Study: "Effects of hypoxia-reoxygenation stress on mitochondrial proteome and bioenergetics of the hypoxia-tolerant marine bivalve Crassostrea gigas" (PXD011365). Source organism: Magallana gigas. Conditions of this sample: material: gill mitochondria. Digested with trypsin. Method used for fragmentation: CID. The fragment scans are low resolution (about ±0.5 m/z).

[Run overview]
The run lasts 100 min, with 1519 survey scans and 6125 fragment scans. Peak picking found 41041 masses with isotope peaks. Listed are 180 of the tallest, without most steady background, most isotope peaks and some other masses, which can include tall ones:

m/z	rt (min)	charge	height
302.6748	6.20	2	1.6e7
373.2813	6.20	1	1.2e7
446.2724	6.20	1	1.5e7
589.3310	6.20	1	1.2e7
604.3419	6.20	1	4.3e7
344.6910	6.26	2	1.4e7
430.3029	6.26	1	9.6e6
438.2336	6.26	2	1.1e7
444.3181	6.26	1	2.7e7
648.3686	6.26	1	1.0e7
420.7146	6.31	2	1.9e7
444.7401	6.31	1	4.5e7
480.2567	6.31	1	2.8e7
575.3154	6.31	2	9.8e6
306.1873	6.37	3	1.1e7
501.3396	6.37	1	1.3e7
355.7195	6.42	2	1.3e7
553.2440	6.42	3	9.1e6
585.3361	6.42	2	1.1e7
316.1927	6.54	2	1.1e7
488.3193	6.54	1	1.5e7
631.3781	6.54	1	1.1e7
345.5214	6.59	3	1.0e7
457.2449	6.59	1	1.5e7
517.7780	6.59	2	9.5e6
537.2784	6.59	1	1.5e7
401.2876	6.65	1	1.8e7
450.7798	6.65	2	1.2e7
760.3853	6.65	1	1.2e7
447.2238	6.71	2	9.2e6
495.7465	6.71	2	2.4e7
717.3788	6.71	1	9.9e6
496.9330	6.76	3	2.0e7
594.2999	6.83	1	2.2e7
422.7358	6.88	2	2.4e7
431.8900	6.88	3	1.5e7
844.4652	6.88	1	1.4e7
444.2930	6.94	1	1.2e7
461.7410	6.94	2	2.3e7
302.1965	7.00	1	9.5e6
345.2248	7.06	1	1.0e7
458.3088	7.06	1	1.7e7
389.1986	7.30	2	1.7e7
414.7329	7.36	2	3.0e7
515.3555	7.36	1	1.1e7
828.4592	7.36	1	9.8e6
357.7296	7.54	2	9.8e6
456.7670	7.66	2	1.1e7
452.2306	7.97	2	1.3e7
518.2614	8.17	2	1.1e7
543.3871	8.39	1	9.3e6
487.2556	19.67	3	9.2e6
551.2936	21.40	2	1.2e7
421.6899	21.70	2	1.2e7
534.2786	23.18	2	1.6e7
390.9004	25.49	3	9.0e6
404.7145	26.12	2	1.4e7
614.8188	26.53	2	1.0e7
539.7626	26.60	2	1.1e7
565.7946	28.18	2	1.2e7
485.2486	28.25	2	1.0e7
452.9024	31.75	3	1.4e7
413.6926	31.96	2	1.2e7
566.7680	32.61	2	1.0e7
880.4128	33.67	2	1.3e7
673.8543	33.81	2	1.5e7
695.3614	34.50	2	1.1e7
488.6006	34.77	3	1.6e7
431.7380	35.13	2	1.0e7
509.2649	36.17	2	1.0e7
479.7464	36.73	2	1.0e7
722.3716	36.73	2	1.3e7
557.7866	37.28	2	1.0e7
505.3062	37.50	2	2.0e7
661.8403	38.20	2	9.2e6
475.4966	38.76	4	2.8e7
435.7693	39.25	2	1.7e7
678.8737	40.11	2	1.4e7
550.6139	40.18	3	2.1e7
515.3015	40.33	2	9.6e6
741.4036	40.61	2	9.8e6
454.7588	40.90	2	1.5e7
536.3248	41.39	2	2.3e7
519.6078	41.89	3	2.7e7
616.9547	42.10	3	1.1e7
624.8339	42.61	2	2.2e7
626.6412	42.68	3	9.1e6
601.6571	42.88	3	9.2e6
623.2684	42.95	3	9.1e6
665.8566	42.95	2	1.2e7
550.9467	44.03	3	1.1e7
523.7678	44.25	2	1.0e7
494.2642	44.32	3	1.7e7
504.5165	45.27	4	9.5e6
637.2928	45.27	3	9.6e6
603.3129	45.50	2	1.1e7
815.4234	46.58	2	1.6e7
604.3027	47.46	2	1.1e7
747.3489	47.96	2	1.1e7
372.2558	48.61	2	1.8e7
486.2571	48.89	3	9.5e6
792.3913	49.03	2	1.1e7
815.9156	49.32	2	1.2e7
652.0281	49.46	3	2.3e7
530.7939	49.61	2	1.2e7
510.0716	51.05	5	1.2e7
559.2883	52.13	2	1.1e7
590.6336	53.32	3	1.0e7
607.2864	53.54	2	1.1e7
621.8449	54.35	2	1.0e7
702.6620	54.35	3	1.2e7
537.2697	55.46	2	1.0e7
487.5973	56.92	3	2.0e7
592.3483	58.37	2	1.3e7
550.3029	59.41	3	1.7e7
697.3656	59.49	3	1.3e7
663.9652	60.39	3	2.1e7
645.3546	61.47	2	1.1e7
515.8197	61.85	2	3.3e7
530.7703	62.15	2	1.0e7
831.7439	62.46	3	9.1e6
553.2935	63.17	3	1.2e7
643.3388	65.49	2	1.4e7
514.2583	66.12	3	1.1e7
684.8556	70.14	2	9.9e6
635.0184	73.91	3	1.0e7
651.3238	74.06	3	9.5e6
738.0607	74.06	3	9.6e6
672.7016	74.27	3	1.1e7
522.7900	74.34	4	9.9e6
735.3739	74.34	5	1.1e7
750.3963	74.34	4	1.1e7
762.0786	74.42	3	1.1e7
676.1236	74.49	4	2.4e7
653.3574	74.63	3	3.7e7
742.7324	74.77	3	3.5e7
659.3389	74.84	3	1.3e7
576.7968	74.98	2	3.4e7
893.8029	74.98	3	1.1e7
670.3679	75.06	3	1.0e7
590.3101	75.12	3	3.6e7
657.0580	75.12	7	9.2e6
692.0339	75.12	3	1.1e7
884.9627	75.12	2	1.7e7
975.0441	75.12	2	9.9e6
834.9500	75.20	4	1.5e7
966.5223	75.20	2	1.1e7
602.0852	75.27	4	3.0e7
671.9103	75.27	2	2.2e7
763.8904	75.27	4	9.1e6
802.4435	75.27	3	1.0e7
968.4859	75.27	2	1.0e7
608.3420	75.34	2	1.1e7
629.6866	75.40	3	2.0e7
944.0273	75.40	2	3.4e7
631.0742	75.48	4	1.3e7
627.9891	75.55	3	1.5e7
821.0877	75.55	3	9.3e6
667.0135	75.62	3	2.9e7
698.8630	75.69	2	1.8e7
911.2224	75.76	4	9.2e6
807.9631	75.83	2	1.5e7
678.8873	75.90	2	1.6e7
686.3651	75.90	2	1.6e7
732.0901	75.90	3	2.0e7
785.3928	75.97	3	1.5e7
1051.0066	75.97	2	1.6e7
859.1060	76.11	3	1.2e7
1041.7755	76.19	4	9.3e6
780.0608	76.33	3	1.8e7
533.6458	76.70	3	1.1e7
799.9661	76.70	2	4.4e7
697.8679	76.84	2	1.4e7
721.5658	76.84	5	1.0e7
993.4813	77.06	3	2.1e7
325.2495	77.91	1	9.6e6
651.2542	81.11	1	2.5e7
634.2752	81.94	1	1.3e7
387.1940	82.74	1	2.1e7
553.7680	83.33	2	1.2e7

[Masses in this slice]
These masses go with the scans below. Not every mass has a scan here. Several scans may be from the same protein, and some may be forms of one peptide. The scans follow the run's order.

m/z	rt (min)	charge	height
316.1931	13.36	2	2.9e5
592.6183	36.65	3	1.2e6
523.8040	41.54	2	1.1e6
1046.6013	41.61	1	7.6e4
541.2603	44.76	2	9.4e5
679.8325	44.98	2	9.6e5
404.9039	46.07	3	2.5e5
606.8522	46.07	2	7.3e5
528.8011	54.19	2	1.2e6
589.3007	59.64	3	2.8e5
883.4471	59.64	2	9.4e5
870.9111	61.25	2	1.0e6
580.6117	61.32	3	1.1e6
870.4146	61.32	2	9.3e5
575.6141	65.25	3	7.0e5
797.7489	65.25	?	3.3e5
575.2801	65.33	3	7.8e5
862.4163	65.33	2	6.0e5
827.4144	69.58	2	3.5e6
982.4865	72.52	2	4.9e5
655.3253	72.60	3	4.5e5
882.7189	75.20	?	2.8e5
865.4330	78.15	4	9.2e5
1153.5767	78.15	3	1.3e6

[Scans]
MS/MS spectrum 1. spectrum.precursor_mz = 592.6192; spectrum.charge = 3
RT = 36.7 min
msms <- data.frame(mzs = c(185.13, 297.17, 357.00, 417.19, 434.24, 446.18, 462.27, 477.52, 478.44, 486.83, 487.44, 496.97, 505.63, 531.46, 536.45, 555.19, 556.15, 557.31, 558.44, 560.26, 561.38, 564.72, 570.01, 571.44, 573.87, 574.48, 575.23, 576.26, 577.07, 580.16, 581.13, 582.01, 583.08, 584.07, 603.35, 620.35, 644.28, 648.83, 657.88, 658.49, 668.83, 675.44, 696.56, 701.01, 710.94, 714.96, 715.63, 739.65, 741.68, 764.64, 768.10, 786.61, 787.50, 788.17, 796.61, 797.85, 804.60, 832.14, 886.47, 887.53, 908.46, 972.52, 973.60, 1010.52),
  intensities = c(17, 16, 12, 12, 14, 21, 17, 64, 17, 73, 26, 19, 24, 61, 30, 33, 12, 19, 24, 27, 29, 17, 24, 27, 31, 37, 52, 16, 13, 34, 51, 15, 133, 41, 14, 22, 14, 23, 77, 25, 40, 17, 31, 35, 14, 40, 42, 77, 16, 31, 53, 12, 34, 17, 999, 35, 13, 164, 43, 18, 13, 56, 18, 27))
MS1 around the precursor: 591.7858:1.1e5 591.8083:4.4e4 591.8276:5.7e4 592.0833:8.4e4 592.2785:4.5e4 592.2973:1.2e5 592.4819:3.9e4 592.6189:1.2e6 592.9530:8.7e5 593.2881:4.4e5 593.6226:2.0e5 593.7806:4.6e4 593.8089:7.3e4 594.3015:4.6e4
Proposed peptide: LAGGYENVPTVDTHM[Oxidation]R, 0.99
Protein: procollagen-lysine 5-dioxygenase (CGI_10025850, K1Q4W6, Magallana gigas)
Labelled peaks:
y8(2+) 486.83
y9(2+) 536.45
y4 560.26
y11(2+) 657.88
y13(2+) 768.10
y14(2+) 796.61
y15(2+) 832.14
y8 972.52
y8 iso1 973.60

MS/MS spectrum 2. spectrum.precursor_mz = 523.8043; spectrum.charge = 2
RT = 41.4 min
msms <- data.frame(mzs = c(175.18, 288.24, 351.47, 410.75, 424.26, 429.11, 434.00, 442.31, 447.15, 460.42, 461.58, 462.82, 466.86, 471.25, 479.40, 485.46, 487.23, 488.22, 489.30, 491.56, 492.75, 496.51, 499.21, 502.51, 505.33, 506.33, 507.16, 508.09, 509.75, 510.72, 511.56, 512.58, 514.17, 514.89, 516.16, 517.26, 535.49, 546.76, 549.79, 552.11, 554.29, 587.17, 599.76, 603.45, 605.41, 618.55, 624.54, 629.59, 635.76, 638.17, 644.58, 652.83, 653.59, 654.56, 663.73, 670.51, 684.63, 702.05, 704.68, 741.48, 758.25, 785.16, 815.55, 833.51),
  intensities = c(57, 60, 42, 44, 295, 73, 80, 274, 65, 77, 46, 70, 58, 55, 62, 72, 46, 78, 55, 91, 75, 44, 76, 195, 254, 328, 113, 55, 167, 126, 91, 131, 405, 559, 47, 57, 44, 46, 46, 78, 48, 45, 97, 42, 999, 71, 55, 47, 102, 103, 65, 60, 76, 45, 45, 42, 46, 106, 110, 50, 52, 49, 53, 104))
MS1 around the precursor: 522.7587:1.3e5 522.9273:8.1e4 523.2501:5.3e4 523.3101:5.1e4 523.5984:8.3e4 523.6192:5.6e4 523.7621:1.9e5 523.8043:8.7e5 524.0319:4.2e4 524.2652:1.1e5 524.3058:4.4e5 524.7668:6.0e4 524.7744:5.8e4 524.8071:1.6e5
Proposed peptide: LGATVPIYGR, 0.99
Protein: EF-hand domain-containing protein 1 (CGI_10004771, K1Q894, Magallana gigas)
Labelled peaks:
y1 175.18
b5-H2O 424.26
b5 442.31
precursor-H2O(2+) 514.89
y5 605.41
y6 704.68
b8 815.55

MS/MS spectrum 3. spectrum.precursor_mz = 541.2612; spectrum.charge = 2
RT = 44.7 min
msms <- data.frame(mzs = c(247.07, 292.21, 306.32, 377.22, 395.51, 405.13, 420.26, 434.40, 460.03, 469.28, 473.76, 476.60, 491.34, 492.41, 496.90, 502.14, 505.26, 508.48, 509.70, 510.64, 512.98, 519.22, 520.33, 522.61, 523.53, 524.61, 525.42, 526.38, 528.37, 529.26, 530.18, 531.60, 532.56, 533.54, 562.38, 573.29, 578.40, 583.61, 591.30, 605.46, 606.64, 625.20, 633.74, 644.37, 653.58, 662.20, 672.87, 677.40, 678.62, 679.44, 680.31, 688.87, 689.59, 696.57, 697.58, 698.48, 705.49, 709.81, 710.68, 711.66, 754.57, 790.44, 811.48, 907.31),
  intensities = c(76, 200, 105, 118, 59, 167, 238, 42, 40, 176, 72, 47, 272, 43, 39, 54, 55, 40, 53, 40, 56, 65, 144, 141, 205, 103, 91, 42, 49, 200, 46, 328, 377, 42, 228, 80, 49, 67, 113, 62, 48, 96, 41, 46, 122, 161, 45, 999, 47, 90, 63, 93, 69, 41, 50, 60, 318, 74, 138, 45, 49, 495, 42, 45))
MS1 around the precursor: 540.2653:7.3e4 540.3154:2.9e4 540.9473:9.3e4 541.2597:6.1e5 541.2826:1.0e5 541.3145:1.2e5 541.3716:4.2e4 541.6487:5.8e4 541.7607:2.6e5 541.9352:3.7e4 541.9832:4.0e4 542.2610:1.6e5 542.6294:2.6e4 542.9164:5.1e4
Proposed peptide: SGFIDAANMR, 0.99
Protein: EF-hand domain-containing protein 1 (CGI_10004771, K1Q894, Magallana gigas)
Labelled peaks:
b3 292.21
y2 306.32
a4 377.22
y3 420.26
y8(2+) 469.28
y4 491.34
b5 520.33
precursor-H2O(2+) 532.56
y5 562.38
b6-H2O 573.29
b6 591.30
b7-H2O 644.37
y6 677.40
y7 790.44

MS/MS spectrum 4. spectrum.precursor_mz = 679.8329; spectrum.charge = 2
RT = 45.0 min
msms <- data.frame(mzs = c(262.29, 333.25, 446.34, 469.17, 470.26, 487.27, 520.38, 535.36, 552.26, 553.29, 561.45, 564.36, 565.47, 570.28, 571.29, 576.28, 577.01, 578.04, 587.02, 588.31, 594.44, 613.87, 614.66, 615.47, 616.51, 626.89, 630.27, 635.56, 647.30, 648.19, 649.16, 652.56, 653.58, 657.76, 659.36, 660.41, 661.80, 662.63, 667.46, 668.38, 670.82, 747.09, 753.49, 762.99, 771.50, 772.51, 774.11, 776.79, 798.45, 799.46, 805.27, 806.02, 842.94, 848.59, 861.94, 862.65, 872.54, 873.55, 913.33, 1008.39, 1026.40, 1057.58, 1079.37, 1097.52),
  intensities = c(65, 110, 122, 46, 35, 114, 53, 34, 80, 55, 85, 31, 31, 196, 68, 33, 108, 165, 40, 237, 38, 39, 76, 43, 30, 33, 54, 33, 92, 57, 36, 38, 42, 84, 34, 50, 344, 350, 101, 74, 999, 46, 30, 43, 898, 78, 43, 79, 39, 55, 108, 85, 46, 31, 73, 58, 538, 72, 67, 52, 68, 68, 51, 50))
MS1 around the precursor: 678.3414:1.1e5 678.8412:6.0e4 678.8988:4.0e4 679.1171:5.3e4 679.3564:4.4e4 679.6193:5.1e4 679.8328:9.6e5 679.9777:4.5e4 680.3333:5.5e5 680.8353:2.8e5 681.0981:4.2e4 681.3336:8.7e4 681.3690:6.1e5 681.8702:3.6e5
Proposed peptide: ADDGQTPLDLASR, 0.99
Protein: Tyrosine-protein kinase (A0A8W8IY10, Magallana gigas)
Labelled peaks:
y2 262.29
y3 333.25
y4 446.34
b5-H2O 469.17
b5 487.27
y5 561.45
b6-H2O 570.28
y11-H2O(2+) 578.04
b6 588.31
b7-H2O 667.46
precursor-H2O(2+) 670.82
y7-H2O 753.49
y7 771.50
y7 iso1 772.51
b8 798.45
y8 872.54
y8 iso1 873.55
y10 1057.58
b11 1097.52

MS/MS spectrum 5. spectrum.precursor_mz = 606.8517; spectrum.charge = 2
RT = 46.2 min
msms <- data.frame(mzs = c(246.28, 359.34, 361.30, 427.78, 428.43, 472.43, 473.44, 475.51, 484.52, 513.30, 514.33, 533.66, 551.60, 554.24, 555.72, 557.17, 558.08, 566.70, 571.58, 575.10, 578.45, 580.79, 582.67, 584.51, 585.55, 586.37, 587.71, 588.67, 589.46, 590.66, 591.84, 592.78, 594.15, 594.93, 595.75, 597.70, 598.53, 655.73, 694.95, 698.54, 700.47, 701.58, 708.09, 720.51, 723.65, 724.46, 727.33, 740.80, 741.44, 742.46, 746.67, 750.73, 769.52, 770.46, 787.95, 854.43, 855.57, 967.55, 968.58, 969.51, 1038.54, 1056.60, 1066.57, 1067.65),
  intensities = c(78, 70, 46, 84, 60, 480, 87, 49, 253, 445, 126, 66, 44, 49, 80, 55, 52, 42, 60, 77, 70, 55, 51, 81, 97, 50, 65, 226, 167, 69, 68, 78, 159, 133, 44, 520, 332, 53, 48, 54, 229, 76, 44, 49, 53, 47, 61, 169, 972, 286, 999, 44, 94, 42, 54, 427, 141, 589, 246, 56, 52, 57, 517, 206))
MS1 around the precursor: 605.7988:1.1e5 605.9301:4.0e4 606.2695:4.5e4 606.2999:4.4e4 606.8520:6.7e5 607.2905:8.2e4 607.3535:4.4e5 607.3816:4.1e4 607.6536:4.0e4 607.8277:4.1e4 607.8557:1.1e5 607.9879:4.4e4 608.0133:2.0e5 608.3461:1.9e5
Proposed peptide: RSPGDLDILVK, 0.99
Protein: EF-hand domain-containing protein 1 (CGI_10004771, K1Q894, Magallana gigas)
Labelled peaks:
y2 246.28
y3 359.34
b8(2+) or y8-H2O(2+) 427.78
y4 472.43
y4 iso1 473.44
b9(2+) 484.52
b5 513.30
b5 iso1 514.33
precursor-H2O(2+) 597.70
y6 700.47
y6 iso1 701.58
b7 741.44
b7 iso1 742.46
b8 854.43
b8 iso1 855.57
b9 967.55
b9 iso1 968.58
y10 1056.60
b10 1066.57
b10 iso1 1067.65

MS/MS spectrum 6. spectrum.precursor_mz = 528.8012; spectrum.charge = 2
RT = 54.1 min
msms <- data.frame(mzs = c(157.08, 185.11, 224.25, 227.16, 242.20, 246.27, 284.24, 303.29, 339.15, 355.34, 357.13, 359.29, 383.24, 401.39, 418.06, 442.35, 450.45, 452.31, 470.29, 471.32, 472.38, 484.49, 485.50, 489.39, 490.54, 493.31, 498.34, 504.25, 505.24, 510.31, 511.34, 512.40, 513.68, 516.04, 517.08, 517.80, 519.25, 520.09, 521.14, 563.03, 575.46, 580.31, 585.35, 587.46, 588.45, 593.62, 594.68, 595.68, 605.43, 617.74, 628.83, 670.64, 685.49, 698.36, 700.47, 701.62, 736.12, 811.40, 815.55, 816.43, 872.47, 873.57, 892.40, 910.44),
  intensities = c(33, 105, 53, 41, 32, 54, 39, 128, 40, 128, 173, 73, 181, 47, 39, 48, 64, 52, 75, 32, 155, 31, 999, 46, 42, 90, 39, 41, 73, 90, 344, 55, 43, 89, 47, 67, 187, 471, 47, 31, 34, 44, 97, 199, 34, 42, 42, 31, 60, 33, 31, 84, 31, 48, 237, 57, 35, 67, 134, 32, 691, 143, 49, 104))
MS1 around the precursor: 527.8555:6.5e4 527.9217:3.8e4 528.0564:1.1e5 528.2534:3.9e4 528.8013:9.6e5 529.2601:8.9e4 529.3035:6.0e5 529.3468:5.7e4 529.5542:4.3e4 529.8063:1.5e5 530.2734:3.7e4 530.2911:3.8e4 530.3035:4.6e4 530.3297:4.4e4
Relative to scan 5, the neutral mass is about 156.10 Da lighter. Recurring here: that scan's y2, y3, y4 and y6. Shifted by that mass: scan 5's b5 to 357.13 (b4 here), b7 to 585.35 (b6 here), b8 to 698.36 (b7 here), b9 to 811.40 (b8 here), b10 to 910.44 (b9 here).
Proposed peptide: SPGDLDILVK, 0.99
Protein: EF-hand domain-containing protein 1 (CGI_10004771, K1Q894, Magallana gigas)
Labelled peaks:
a2 157.08
b2 185.11
b3 242.20
y2 246.27
b4-H2O 339.15
b4 357.13
y3 359.29
b5-H2O 452.31
b5 470.29
b5 iso1 471.32
y4 472.38
y9(2+) 485.50
precursor-H2O(2+) 520.09
b6 585.35
y5 587.46
y5 iso1 588.45
b7 698.36
y6 700.47
y6 iso1 701.62
b8 811.40
y7 815.55
y7 iso1 816.43
y8 872.47
y8 iso1 873.57
b9-H2O 892.40
b9 910.44

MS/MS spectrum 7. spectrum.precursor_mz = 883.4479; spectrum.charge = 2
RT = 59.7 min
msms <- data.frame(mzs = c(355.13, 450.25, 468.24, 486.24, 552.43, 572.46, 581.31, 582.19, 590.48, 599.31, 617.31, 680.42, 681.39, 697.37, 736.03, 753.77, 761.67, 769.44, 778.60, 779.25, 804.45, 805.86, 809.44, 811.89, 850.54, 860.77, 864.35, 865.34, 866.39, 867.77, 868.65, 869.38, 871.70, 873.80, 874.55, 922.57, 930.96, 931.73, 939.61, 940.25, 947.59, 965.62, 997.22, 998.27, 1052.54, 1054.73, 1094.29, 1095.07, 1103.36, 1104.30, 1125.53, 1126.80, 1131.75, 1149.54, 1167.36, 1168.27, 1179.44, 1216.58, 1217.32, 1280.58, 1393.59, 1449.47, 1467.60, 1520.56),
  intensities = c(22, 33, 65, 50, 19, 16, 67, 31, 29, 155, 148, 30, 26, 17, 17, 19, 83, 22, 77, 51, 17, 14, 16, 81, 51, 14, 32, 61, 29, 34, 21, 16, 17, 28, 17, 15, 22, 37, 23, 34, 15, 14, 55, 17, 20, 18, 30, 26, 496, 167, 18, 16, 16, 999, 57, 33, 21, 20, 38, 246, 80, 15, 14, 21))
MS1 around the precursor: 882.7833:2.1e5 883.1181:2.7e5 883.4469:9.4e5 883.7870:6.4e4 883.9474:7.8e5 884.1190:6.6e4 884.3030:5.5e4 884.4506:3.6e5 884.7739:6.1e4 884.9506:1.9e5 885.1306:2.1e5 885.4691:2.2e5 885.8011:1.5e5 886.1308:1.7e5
Proposed peptide: SATILMPSDGIYEAAAR, 0.99
Protein: procollagen-lysine 5-dioxygenase (CGI_10025850, K1Q4W6, Magallana gigas)
Labelled peaks:
b4-H2O 355.13
b5-H2O 468.24
b5 486.24
b6-H2O 599.31
b6 617.31
y6 680.42
y8 850.54
y11 1149.54
y12 1280.58
y13 1393.59

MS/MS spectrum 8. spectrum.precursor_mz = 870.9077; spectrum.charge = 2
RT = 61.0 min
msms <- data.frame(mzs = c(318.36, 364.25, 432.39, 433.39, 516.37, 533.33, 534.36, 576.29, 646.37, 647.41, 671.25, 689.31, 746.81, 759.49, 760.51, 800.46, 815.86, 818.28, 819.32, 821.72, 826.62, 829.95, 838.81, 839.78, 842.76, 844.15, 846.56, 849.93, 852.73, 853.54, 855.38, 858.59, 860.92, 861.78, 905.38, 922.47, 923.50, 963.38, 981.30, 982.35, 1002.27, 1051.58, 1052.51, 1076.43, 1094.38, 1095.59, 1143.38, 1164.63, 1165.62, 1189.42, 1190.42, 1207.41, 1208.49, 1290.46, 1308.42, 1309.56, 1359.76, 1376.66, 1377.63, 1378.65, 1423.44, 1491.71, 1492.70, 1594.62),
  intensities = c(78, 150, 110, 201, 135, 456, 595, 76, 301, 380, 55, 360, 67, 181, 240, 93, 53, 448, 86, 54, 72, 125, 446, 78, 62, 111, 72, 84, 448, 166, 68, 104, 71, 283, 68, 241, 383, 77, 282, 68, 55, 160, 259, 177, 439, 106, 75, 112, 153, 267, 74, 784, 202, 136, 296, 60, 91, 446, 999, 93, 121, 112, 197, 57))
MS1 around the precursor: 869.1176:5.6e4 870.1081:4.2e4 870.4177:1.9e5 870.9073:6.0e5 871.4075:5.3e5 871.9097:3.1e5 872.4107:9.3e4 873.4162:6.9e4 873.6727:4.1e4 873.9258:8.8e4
Proposed peptide: M[Oxidation]TDPDLEYLITN[Deamidated]GNK, 0.90; alternatively M[Oxidation]TDPDLEYLITNGN[Deamidated]K, 0.05
Positional isomers that this scan does not fully resolve.
Protein: Uncharacterized protein (A0A8W8N5J1, Magallana gigas)
Labelled peaks (top candidate):
y3 318.36
b3 364.25
y4 or a4 433.39
y5-H2O 516.37
y5 534.36
b5 576.29
y6 647.41
b6-H2O 671.25
b6 689.31
y13(2+) 746.81
y7 760.51
b7-H2O 800.46
b7 818.28
b7 iso1 819.32
precursor-H2O(2+) 861.78
y8-H2O 905.38
y8 923.50
b8-H2O 963.38
b8 981.30
b8 iso1 982.35
y9 1052.51
b9-H2O 1076.43
b9 1094.38
y10 1165.62
b10-H2O 1189.42
b10-H2O iso1 1190.42
b10 1207.41
b10 iso1 1208.49
b11-H2O 1290.46
b11 1308.42
b11 iso1 1309.56
y12-H2O 1359.76
y12 1377.63
y12 iso1 1378.65
b12 1423.44
y13 1492.70
b14 1594.62

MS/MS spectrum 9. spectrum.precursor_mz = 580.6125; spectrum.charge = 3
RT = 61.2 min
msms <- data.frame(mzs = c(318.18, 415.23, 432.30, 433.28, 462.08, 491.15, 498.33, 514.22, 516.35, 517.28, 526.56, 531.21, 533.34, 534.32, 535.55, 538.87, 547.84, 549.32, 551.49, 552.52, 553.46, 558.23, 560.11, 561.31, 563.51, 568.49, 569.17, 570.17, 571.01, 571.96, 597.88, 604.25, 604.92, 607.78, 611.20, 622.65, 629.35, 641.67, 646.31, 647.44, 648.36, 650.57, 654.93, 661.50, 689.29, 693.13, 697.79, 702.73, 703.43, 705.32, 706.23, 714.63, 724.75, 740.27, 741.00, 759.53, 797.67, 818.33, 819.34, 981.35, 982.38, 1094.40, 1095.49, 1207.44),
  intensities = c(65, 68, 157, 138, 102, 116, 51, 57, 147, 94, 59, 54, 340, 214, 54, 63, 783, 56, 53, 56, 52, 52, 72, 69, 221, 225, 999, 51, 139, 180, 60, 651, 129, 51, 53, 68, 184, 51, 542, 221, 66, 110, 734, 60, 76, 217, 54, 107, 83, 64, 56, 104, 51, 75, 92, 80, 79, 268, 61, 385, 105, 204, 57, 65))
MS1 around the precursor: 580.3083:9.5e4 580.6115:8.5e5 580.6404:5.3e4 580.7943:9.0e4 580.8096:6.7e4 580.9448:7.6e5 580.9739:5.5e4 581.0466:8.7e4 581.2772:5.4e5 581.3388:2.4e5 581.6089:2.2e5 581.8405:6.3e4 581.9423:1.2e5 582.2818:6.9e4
Relative to scan 8, the neutral mass is about 0.99 Da lighter. Recurring here: that scan's b6, b7, b8, b9, b10 and y3.
Proposed peptide: M[Oxidation]TDPDLEYLITNGNK, 0.99
Protein: Uncharacterized protein (A0A8W8N5J1, Magallana gigas)
Labelled peaks:
y3 318.18
y4-NH3 415.23
y4 432.30
y8(2+) 462.08
b8(2+) 491.15
y5 533.34
b9(2+) 547.84
b5-H2O 558.23
b10(2+) 604.25
y6-NH3 629.35
y6 646.31
y6 iso1 647.44
b11(2+) 654.93
b6 689.29
b12-H2O(2+) 702.73
b13(2+) 740.27
y7 759.53
b7 818.33
b7 iso1 819.34
b8 981.35
b8 iso1 982.38
b9 1094.40
b9 iso1 1095.49
b10 1207.44

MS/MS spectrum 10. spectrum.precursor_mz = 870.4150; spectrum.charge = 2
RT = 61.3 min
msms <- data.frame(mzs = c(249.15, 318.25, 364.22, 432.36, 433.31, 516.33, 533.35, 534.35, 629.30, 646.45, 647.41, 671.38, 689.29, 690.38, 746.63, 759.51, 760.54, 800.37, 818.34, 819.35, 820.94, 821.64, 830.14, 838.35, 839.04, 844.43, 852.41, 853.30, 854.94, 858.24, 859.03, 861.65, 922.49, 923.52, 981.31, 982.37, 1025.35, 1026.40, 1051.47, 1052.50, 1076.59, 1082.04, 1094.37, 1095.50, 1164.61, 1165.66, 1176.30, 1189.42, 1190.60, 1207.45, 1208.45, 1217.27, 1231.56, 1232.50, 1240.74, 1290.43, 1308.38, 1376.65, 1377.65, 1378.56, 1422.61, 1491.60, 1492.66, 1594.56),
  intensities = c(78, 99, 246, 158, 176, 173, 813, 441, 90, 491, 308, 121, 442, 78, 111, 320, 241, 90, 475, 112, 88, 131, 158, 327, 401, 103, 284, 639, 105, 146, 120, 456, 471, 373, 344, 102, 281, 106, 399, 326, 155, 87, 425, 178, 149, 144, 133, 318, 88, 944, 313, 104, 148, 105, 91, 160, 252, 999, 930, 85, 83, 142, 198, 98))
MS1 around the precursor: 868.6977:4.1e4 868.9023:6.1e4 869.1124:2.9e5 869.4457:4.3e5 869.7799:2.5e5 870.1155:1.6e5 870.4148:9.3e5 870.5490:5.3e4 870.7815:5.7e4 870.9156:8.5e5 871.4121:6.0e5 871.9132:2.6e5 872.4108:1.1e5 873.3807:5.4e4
The same neutral mass as scan 9, at another charge and at about the same time. Shared peaks include that scan's b8, b9, b10, y3, y4, y5, y6 and y7.
Proposed peptide: M[Oxidation]TDPDLEYLITNGNK, 0.99
Protein: Uncharacterized protein (A0A8W8N5J1, Magallana gigas)
Labelled peaks:
b2 249.15
y3 318.25
b3 364.22
y4 432.36
y5-NH3 516.33
y5 533.35
y6-NH3 629.30
y6 646.45
b6-H2O 671.38
b6 689.29
b6 iso1 690.38
y13(2+) 746.63
y7 759.51
b7-H2O 800.37
b7 818.34
b7 iso1 819.35
precursor-H2O(2+) 861.65
y8 922.49
b8 981.31
b8 iso1 982.37
y9 1051.47
y9 iso1 1052.50
b9 1094.37
b9 iso1 1095.50
y10 1164.61
b10 1207.45
b10 iso1 1208.45
b11-H2O 1290.43
b11 1308.38
y12 1376.65
y12 iso1 1377.65
b12 1422.61
y13 1491.60

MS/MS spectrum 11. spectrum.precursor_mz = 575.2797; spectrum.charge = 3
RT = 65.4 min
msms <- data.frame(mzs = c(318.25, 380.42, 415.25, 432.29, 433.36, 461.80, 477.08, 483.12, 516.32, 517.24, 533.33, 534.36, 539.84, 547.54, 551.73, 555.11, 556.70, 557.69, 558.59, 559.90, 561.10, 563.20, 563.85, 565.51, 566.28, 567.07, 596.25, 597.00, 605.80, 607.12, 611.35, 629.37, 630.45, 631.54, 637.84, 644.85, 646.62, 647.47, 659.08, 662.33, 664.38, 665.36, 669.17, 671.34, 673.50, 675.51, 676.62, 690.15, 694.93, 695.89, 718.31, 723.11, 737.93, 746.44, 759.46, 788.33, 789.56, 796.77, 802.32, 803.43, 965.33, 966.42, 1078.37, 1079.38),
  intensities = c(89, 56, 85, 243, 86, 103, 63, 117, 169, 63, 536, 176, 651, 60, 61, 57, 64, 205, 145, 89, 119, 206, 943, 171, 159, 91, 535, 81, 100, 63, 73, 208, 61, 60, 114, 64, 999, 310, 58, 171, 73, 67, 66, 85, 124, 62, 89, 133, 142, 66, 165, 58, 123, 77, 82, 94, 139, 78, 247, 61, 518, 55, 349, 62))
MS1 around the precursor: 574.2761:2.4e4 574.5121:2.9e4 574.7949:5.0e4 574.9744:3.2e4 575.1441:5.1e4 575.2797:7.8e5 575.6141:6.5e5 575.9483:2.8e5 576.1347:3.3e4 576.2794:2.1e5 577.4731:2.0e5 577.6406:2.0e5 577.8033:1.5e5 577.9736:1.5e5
Relative to scan 10, this peptide measures about 16.00 Da lighter. Shared peaks include that scan's y3, y4, y5, y7 and y13(2+). Moved by the same mass: that scan's b6 to 673.50, b7 to 802.32, b8 to 965.33, b9 to 1078.37.
Proposed peptide: MTDPDLEYLITNGNK, 0.99
Protein: Uncharacterized protein (A0A8W8N5J1, Magallana gigas)
Labelled peaks:
y3 318.25
y7(2+) 380.42
y4-NH3 415.25
y4 432.29
y4 iso1 433.36
y8(2+) 461.80
b8(2+) 483.12
y5-NH3 516.32
y5-NH3 iso1 517.24
y5 533.33
y5 iso1 534.36
b9(2+) 539.84
b10(2+) 596.25
y6-NH3 629.37
y6-NH3 iso1 630.45
b11-H2O(2+) 637.84
y6 or b11(2+) 646.62
b6 673.50
b12-H2O(2+) 694.93
y13(2+) 746.44
y7 759.46
b14(2+) 789.56
b7 802.32
b7 iso1 803.43
b8 965.33
b8 iso1 966.42
b9 1078.37
b9 iso1 1079.38

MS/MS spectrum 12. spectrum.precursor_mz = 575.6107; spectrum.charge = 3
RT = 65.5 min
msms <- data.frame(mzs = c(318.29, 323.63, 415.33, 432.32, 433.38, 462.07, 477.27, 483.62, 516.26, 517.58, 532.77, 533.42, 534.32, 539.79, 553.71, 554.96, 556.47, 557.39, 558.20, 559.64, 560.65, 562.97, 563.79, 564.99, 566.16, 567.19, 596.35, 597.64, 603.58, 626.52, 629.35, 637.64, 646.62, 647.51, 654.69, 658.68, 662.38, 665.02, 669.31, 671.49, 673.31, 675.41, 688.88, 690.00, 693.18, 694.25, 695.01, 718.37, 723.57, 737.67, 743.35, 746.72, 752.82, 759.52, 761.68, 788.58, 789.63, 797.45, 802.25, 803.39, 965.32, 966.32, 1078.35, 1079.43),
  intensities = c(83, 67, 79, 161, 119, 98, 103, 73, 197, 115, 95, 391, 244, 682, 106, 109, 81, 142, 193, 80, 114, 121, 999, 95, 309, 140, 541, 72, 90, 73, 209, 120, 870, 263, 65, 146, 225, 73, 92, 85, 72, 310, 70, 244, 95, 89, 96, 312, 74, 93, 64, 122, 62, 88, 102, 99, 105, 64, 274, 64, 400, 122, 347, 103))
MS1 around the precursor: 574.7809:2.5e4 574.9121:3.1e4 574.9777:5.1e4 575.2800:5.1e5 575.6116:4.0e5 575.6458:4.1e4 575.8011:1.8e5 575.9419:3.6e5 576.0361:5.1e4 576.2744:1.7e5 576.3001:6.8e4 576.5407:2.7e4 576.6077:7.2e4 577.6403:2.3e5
Proposed peptide: MTDPDLEYLITNGNK selected as M+1, 0.50; alternatively MTDPDLEYLITN[Deamidated]GNK, 0.40; alternatively another sequence or form, 0.10
Either deamidation, or the instrument picked a heavier isotope.
Protein: Uncharacterized protein (A0A8W8N5J1, Magallana gigas)
Labelled peaks (top candidate):
y3 318.29
y6(2+) 323.63
y4-NH3 415.33
y4 432.32
y8(2+) 462.07
y5-NH3 516.26
y5 533.42
b9(2+) 539.79
b10(2+) 596.35
y6-NH3 629.35
y6 or b11(2+) 646.62
b6 673.31
y12(2+) 688.88
b12-H2O(2+) 695.01
b13-H2O(2+) 723.57
y13(2+) 746.72
y7 759.52
b14(2+) 789.63
b7 802.25
b7 iso1 803.39
b8 965.32
b8 iso1 966.32
b9 1078.35
b9 iso1 1079.43

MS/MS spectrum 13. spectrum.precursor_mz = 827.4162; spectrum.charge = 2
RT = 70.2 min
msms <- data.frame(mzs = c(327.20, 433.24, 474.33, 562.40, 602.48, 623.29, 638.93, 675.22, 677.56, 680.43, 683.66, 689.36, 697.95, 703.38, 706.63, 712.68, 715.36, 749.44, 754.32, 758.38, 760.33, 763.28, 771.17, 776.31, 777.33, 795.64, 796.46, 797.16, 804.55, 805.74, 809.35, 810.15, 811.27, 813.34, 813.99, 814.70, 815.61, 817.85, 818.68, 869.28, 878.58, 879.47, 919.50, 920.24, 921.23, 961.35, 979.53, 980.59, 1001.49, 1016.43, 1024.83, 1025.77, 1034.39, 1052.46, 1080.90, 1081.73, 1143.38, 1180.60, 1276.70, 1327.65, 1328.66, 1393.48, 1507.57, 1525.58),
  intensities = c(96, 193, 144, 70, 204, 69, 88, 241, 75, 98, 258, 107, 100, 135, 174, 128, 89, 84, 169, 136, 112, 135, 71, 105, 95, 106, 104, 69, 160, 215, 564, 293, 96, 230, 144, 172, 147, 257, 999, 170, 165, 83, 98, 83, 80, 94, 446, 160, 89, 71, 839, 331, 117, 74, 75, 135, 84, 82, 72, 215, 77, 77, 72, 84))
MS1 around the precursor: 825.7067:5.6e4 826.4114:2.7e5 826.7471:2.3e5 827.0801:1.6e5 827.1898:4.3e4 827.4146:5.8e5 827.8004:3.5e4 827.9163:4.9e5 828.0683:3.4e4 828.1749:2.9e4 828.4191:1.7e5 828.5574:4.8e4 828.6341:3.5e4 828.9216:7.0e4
Proposed peptide: no peptide assigned

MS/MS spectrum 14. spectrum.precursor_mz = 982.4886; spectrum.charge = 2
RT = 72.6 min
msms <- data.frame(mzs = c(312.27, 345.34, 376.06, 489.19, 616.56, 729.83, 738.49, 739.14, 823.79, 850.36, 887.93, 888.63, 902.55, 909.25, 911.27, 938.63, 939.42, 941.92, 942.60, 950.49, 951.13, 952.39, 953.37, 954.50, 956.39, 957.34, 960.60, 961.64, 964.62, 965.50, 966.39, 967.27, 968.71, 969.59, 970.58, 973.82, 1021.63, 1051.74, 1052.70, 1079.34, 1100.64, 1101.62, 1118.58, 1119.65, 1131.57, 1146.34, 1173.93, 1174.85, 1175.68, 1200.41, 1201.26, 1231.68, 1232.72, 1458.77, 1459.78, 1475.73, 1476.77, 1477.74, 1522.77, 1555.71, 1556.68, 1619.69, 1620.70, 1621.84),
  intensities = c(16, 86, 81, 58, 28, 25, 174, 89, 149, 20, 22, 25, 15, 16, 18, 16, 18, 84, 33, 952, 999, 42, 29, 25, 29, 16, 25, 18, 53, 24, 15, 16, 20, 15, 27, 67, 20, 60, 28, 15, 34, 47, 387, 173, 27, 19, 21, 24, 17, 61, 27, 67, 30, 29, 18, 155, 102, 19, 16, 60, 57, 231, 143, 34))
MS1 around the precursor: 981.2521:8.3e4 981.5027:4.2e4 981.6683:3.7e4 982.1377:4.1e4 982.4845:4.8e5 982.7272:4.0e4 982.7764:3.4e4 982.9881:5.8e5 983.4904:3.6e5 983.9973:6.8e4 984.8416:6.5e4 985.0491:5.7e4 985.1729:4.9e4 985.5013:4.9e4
Proposed peptide: [Acetyl]-M[Oxidation]EGLPFLPGNSFRDPTK, 0.99
Protein: EF-hand domain-containing protein 1 (CGI_10004771, K1Q894, Magallana gigas)
Labelled peaks:
y3 345.34
b3 376.06
b4 489.19
y13(2+) 738.49
y15(2+) 823.79
y16(2+) 887.93
y8 964.62
y8 iso1 965.50
y9 1021.63
y10-H2O 1100.64
y10-NH3 1101.62
y10 1118.58
y10 iso1 1119.65
y11 1231.68
y11 iso1 1232.72
y13-NH3 1458.77
y13-NH3 iso1 1459.78
y13 1475.73
y13 iso1 1476.77
b14 1619.69
b14 iso1 1620.70

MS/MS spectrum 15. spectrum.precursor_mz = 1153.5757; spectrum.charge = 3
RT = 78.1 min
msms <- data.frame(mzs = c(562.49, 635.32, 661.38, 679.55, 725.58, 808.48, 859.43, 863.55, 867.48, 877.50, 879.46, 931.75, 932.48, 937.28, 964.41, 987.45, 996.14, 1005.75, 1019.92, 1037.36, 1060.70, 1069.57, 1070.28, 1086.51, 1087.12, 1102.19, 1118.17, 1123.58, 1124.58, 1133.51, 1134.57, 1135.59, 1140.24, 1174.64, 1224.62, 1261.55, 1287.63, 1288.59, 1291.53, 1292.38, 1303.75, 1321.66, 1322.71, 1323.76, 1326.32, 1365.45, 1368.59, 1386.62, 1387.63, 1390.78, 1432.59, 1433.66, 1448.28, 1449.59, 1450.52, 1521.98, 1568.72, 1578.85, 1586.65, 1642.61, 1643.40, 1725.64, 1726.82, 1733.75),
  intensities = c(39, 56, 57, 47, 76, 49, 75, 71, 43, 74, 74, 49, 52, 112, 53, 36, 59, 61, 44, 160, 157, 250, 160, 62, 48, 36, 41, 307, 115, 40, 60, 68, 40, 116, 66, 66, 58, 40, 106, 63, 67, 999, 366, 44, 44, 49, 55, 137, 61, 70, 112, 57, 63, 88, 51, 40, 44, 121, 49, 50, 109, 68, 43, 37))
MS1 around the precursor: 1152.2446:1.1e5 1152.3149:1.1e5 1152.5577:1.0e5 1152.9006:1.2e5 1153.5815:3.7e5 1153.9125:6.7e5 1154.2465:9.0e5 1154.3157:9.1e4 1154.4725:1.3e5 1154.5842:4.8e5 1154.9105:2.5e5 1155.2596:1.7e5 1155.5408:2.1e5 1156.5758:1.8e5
Proposed peptide: ELKDDEFPTVLVSLFFEQPTPFAEDFLER, 0.99
Protein: procollagen-lysine 5-dioxygenase (CGI_10025850, K1Q4W6, Magallana gigas)
Labelled peaks:
y9(2+) 562.49
y5 679.55
y12(2+) 725.58
y6 808.48
b7-H2O 859.43
y14(2+) 863.55
b15(2+) 867.48
b7 877.50
y7 879.46
y15(2+) 937.28
b17(2+) 1005.75
y17(2+) 1037.36
b18-H2O(2+) 1060.70
b18(2+) 1069.57
y18(2+) 1086.51
b19(2+) 1118.17
y9 1123.58
y9 iso1 1124.58
b10 1174.64
y10 1224.62
b11 1287.63
b11 iso1 1288.59
y22(2+) 1291.53
y11-H2O 1303.75
y11 1321.66
y11 iso1 1322.71
b23(2+) 1326.32
y23(2+) 1365.45
b12 1386.62
b12 iso1 1387.63
b24(2+) 1390.78
y12-NH3 1432.59
y12-NH3 iso1 1433.66
b25(2+) 1448.28
y12 1449.59
y12 iso1 1450.52
b26(2+) 1521.98
y13 1578.85

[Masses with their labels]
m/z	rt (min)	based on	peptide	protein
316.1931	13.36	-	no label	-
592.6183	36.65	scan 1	LAGGYENVPTVDTHM[Oxidation]R	procollagen-lysine 5-dioxygenase (K1Q4W6)
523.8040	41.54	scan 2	LGATVPIYGR	EF-hand domain-containing protein 1 (K1Q894)
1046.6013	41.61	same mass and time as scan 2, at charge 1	LGATVPIYGR	EF-hand domain-containing protein 1 (K1Q894)
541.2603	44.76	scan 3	SGFIDAANMR	EF-hand domain-containing protein 1 (K1Q894)
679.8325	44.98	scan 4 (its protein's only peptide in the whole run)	ADDGQTPLDLASR	Tyrosine-protein kinase (A0A8W8IY10) (rests on one peptide)
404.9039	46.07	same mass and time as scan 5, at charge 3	RSPGDLDILVK	EF-hand domain-containing protein 1 (K1Q894)
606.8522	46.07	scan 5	RSPGDLDILVK	EF-hand domain-containing protein 1 (K1Q894)
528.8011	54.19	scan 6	SPGDLDILVK	EF-hand domain-containing protein 1 (K1Q894)
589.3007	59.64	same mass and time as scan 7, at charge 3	SATILMPSDGIYEAAAR	procollagen-lysine 5-dioxygenase (K1Q4W6)
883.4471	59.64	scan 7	SATILMPSDGIYEAAAR	procollagen-lysine 5-dioxygenase (K1Q4W6)
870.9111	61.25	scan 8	M[Oxidation]TDPDLEYLITN[Deamidated]GNK (site uncertain)	Uncharacterized protein (A0A8W8N5J1)
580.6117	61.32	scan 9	M[Oxidation]TDPDLEYLITNGNK	Uncharacterized protein (A0A8W8N5J1)
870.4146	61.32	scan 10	M[Oxidation]TDPDLEYLITNGNK	Uncharacterized protein (A0A8W8N5J1)
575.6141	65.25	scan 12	MTDPDLEYLITNGNK selected as M+1 (uncertain)	Uncharacterized protein (A0A8W8N5J1)
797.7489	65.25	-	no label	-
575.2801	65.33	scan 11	MTDPDLEYLITNGNK	Uncharacterized protein (A0A8W8N5J1)
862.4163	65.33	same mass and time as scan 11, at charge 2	MTDPDLEYLITNGNK	Uncharacterized protein (A0A8W8N5J1)
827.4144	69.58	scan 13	no label	-
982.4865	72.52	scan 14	[Acetyl]-M[Oxidation]EGLPFLPGNSFRDPTK	EF-hand domain-containing protein 1 (K1Q894)
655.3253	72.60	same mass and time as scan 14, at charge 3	[Acetyl]-M[Oxidation]EGLPFLPGNSFRDPTK	EF-hand domain-containing protein 1 (K1Q894)
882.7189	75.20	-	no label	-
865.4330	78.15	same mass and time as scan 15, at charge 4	ELKDDEFPTVLVSLFFEQPTPFAEDFLER	procollagen-lysine 5-dioxygenase (K1Q4W6)
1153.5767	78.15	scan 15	ELKDDEFPTVLVSLFFEQPTPFAEDFLER	procollagen-lysine 5-dioxygenase (K1Q4W6)

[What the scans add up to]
- Scans 1, 7 and 15: 3 peptides of procollagen-lysine 5-dioxygenase (CGI_10025850, K1Q4W6, Magallana gigas). These scans cover residues 284-312, 351-367 and 591-606 of its 730 residues.
- Scans 2, 3, 5, 6 and 14: 5 peptides of EF-hand domain-containing protein 1 (CGI_10004771, K1Q894, Magallana gigas). These scans cover residues 1-17, 328-337, 551-561 and 590-599 of its 641 residues.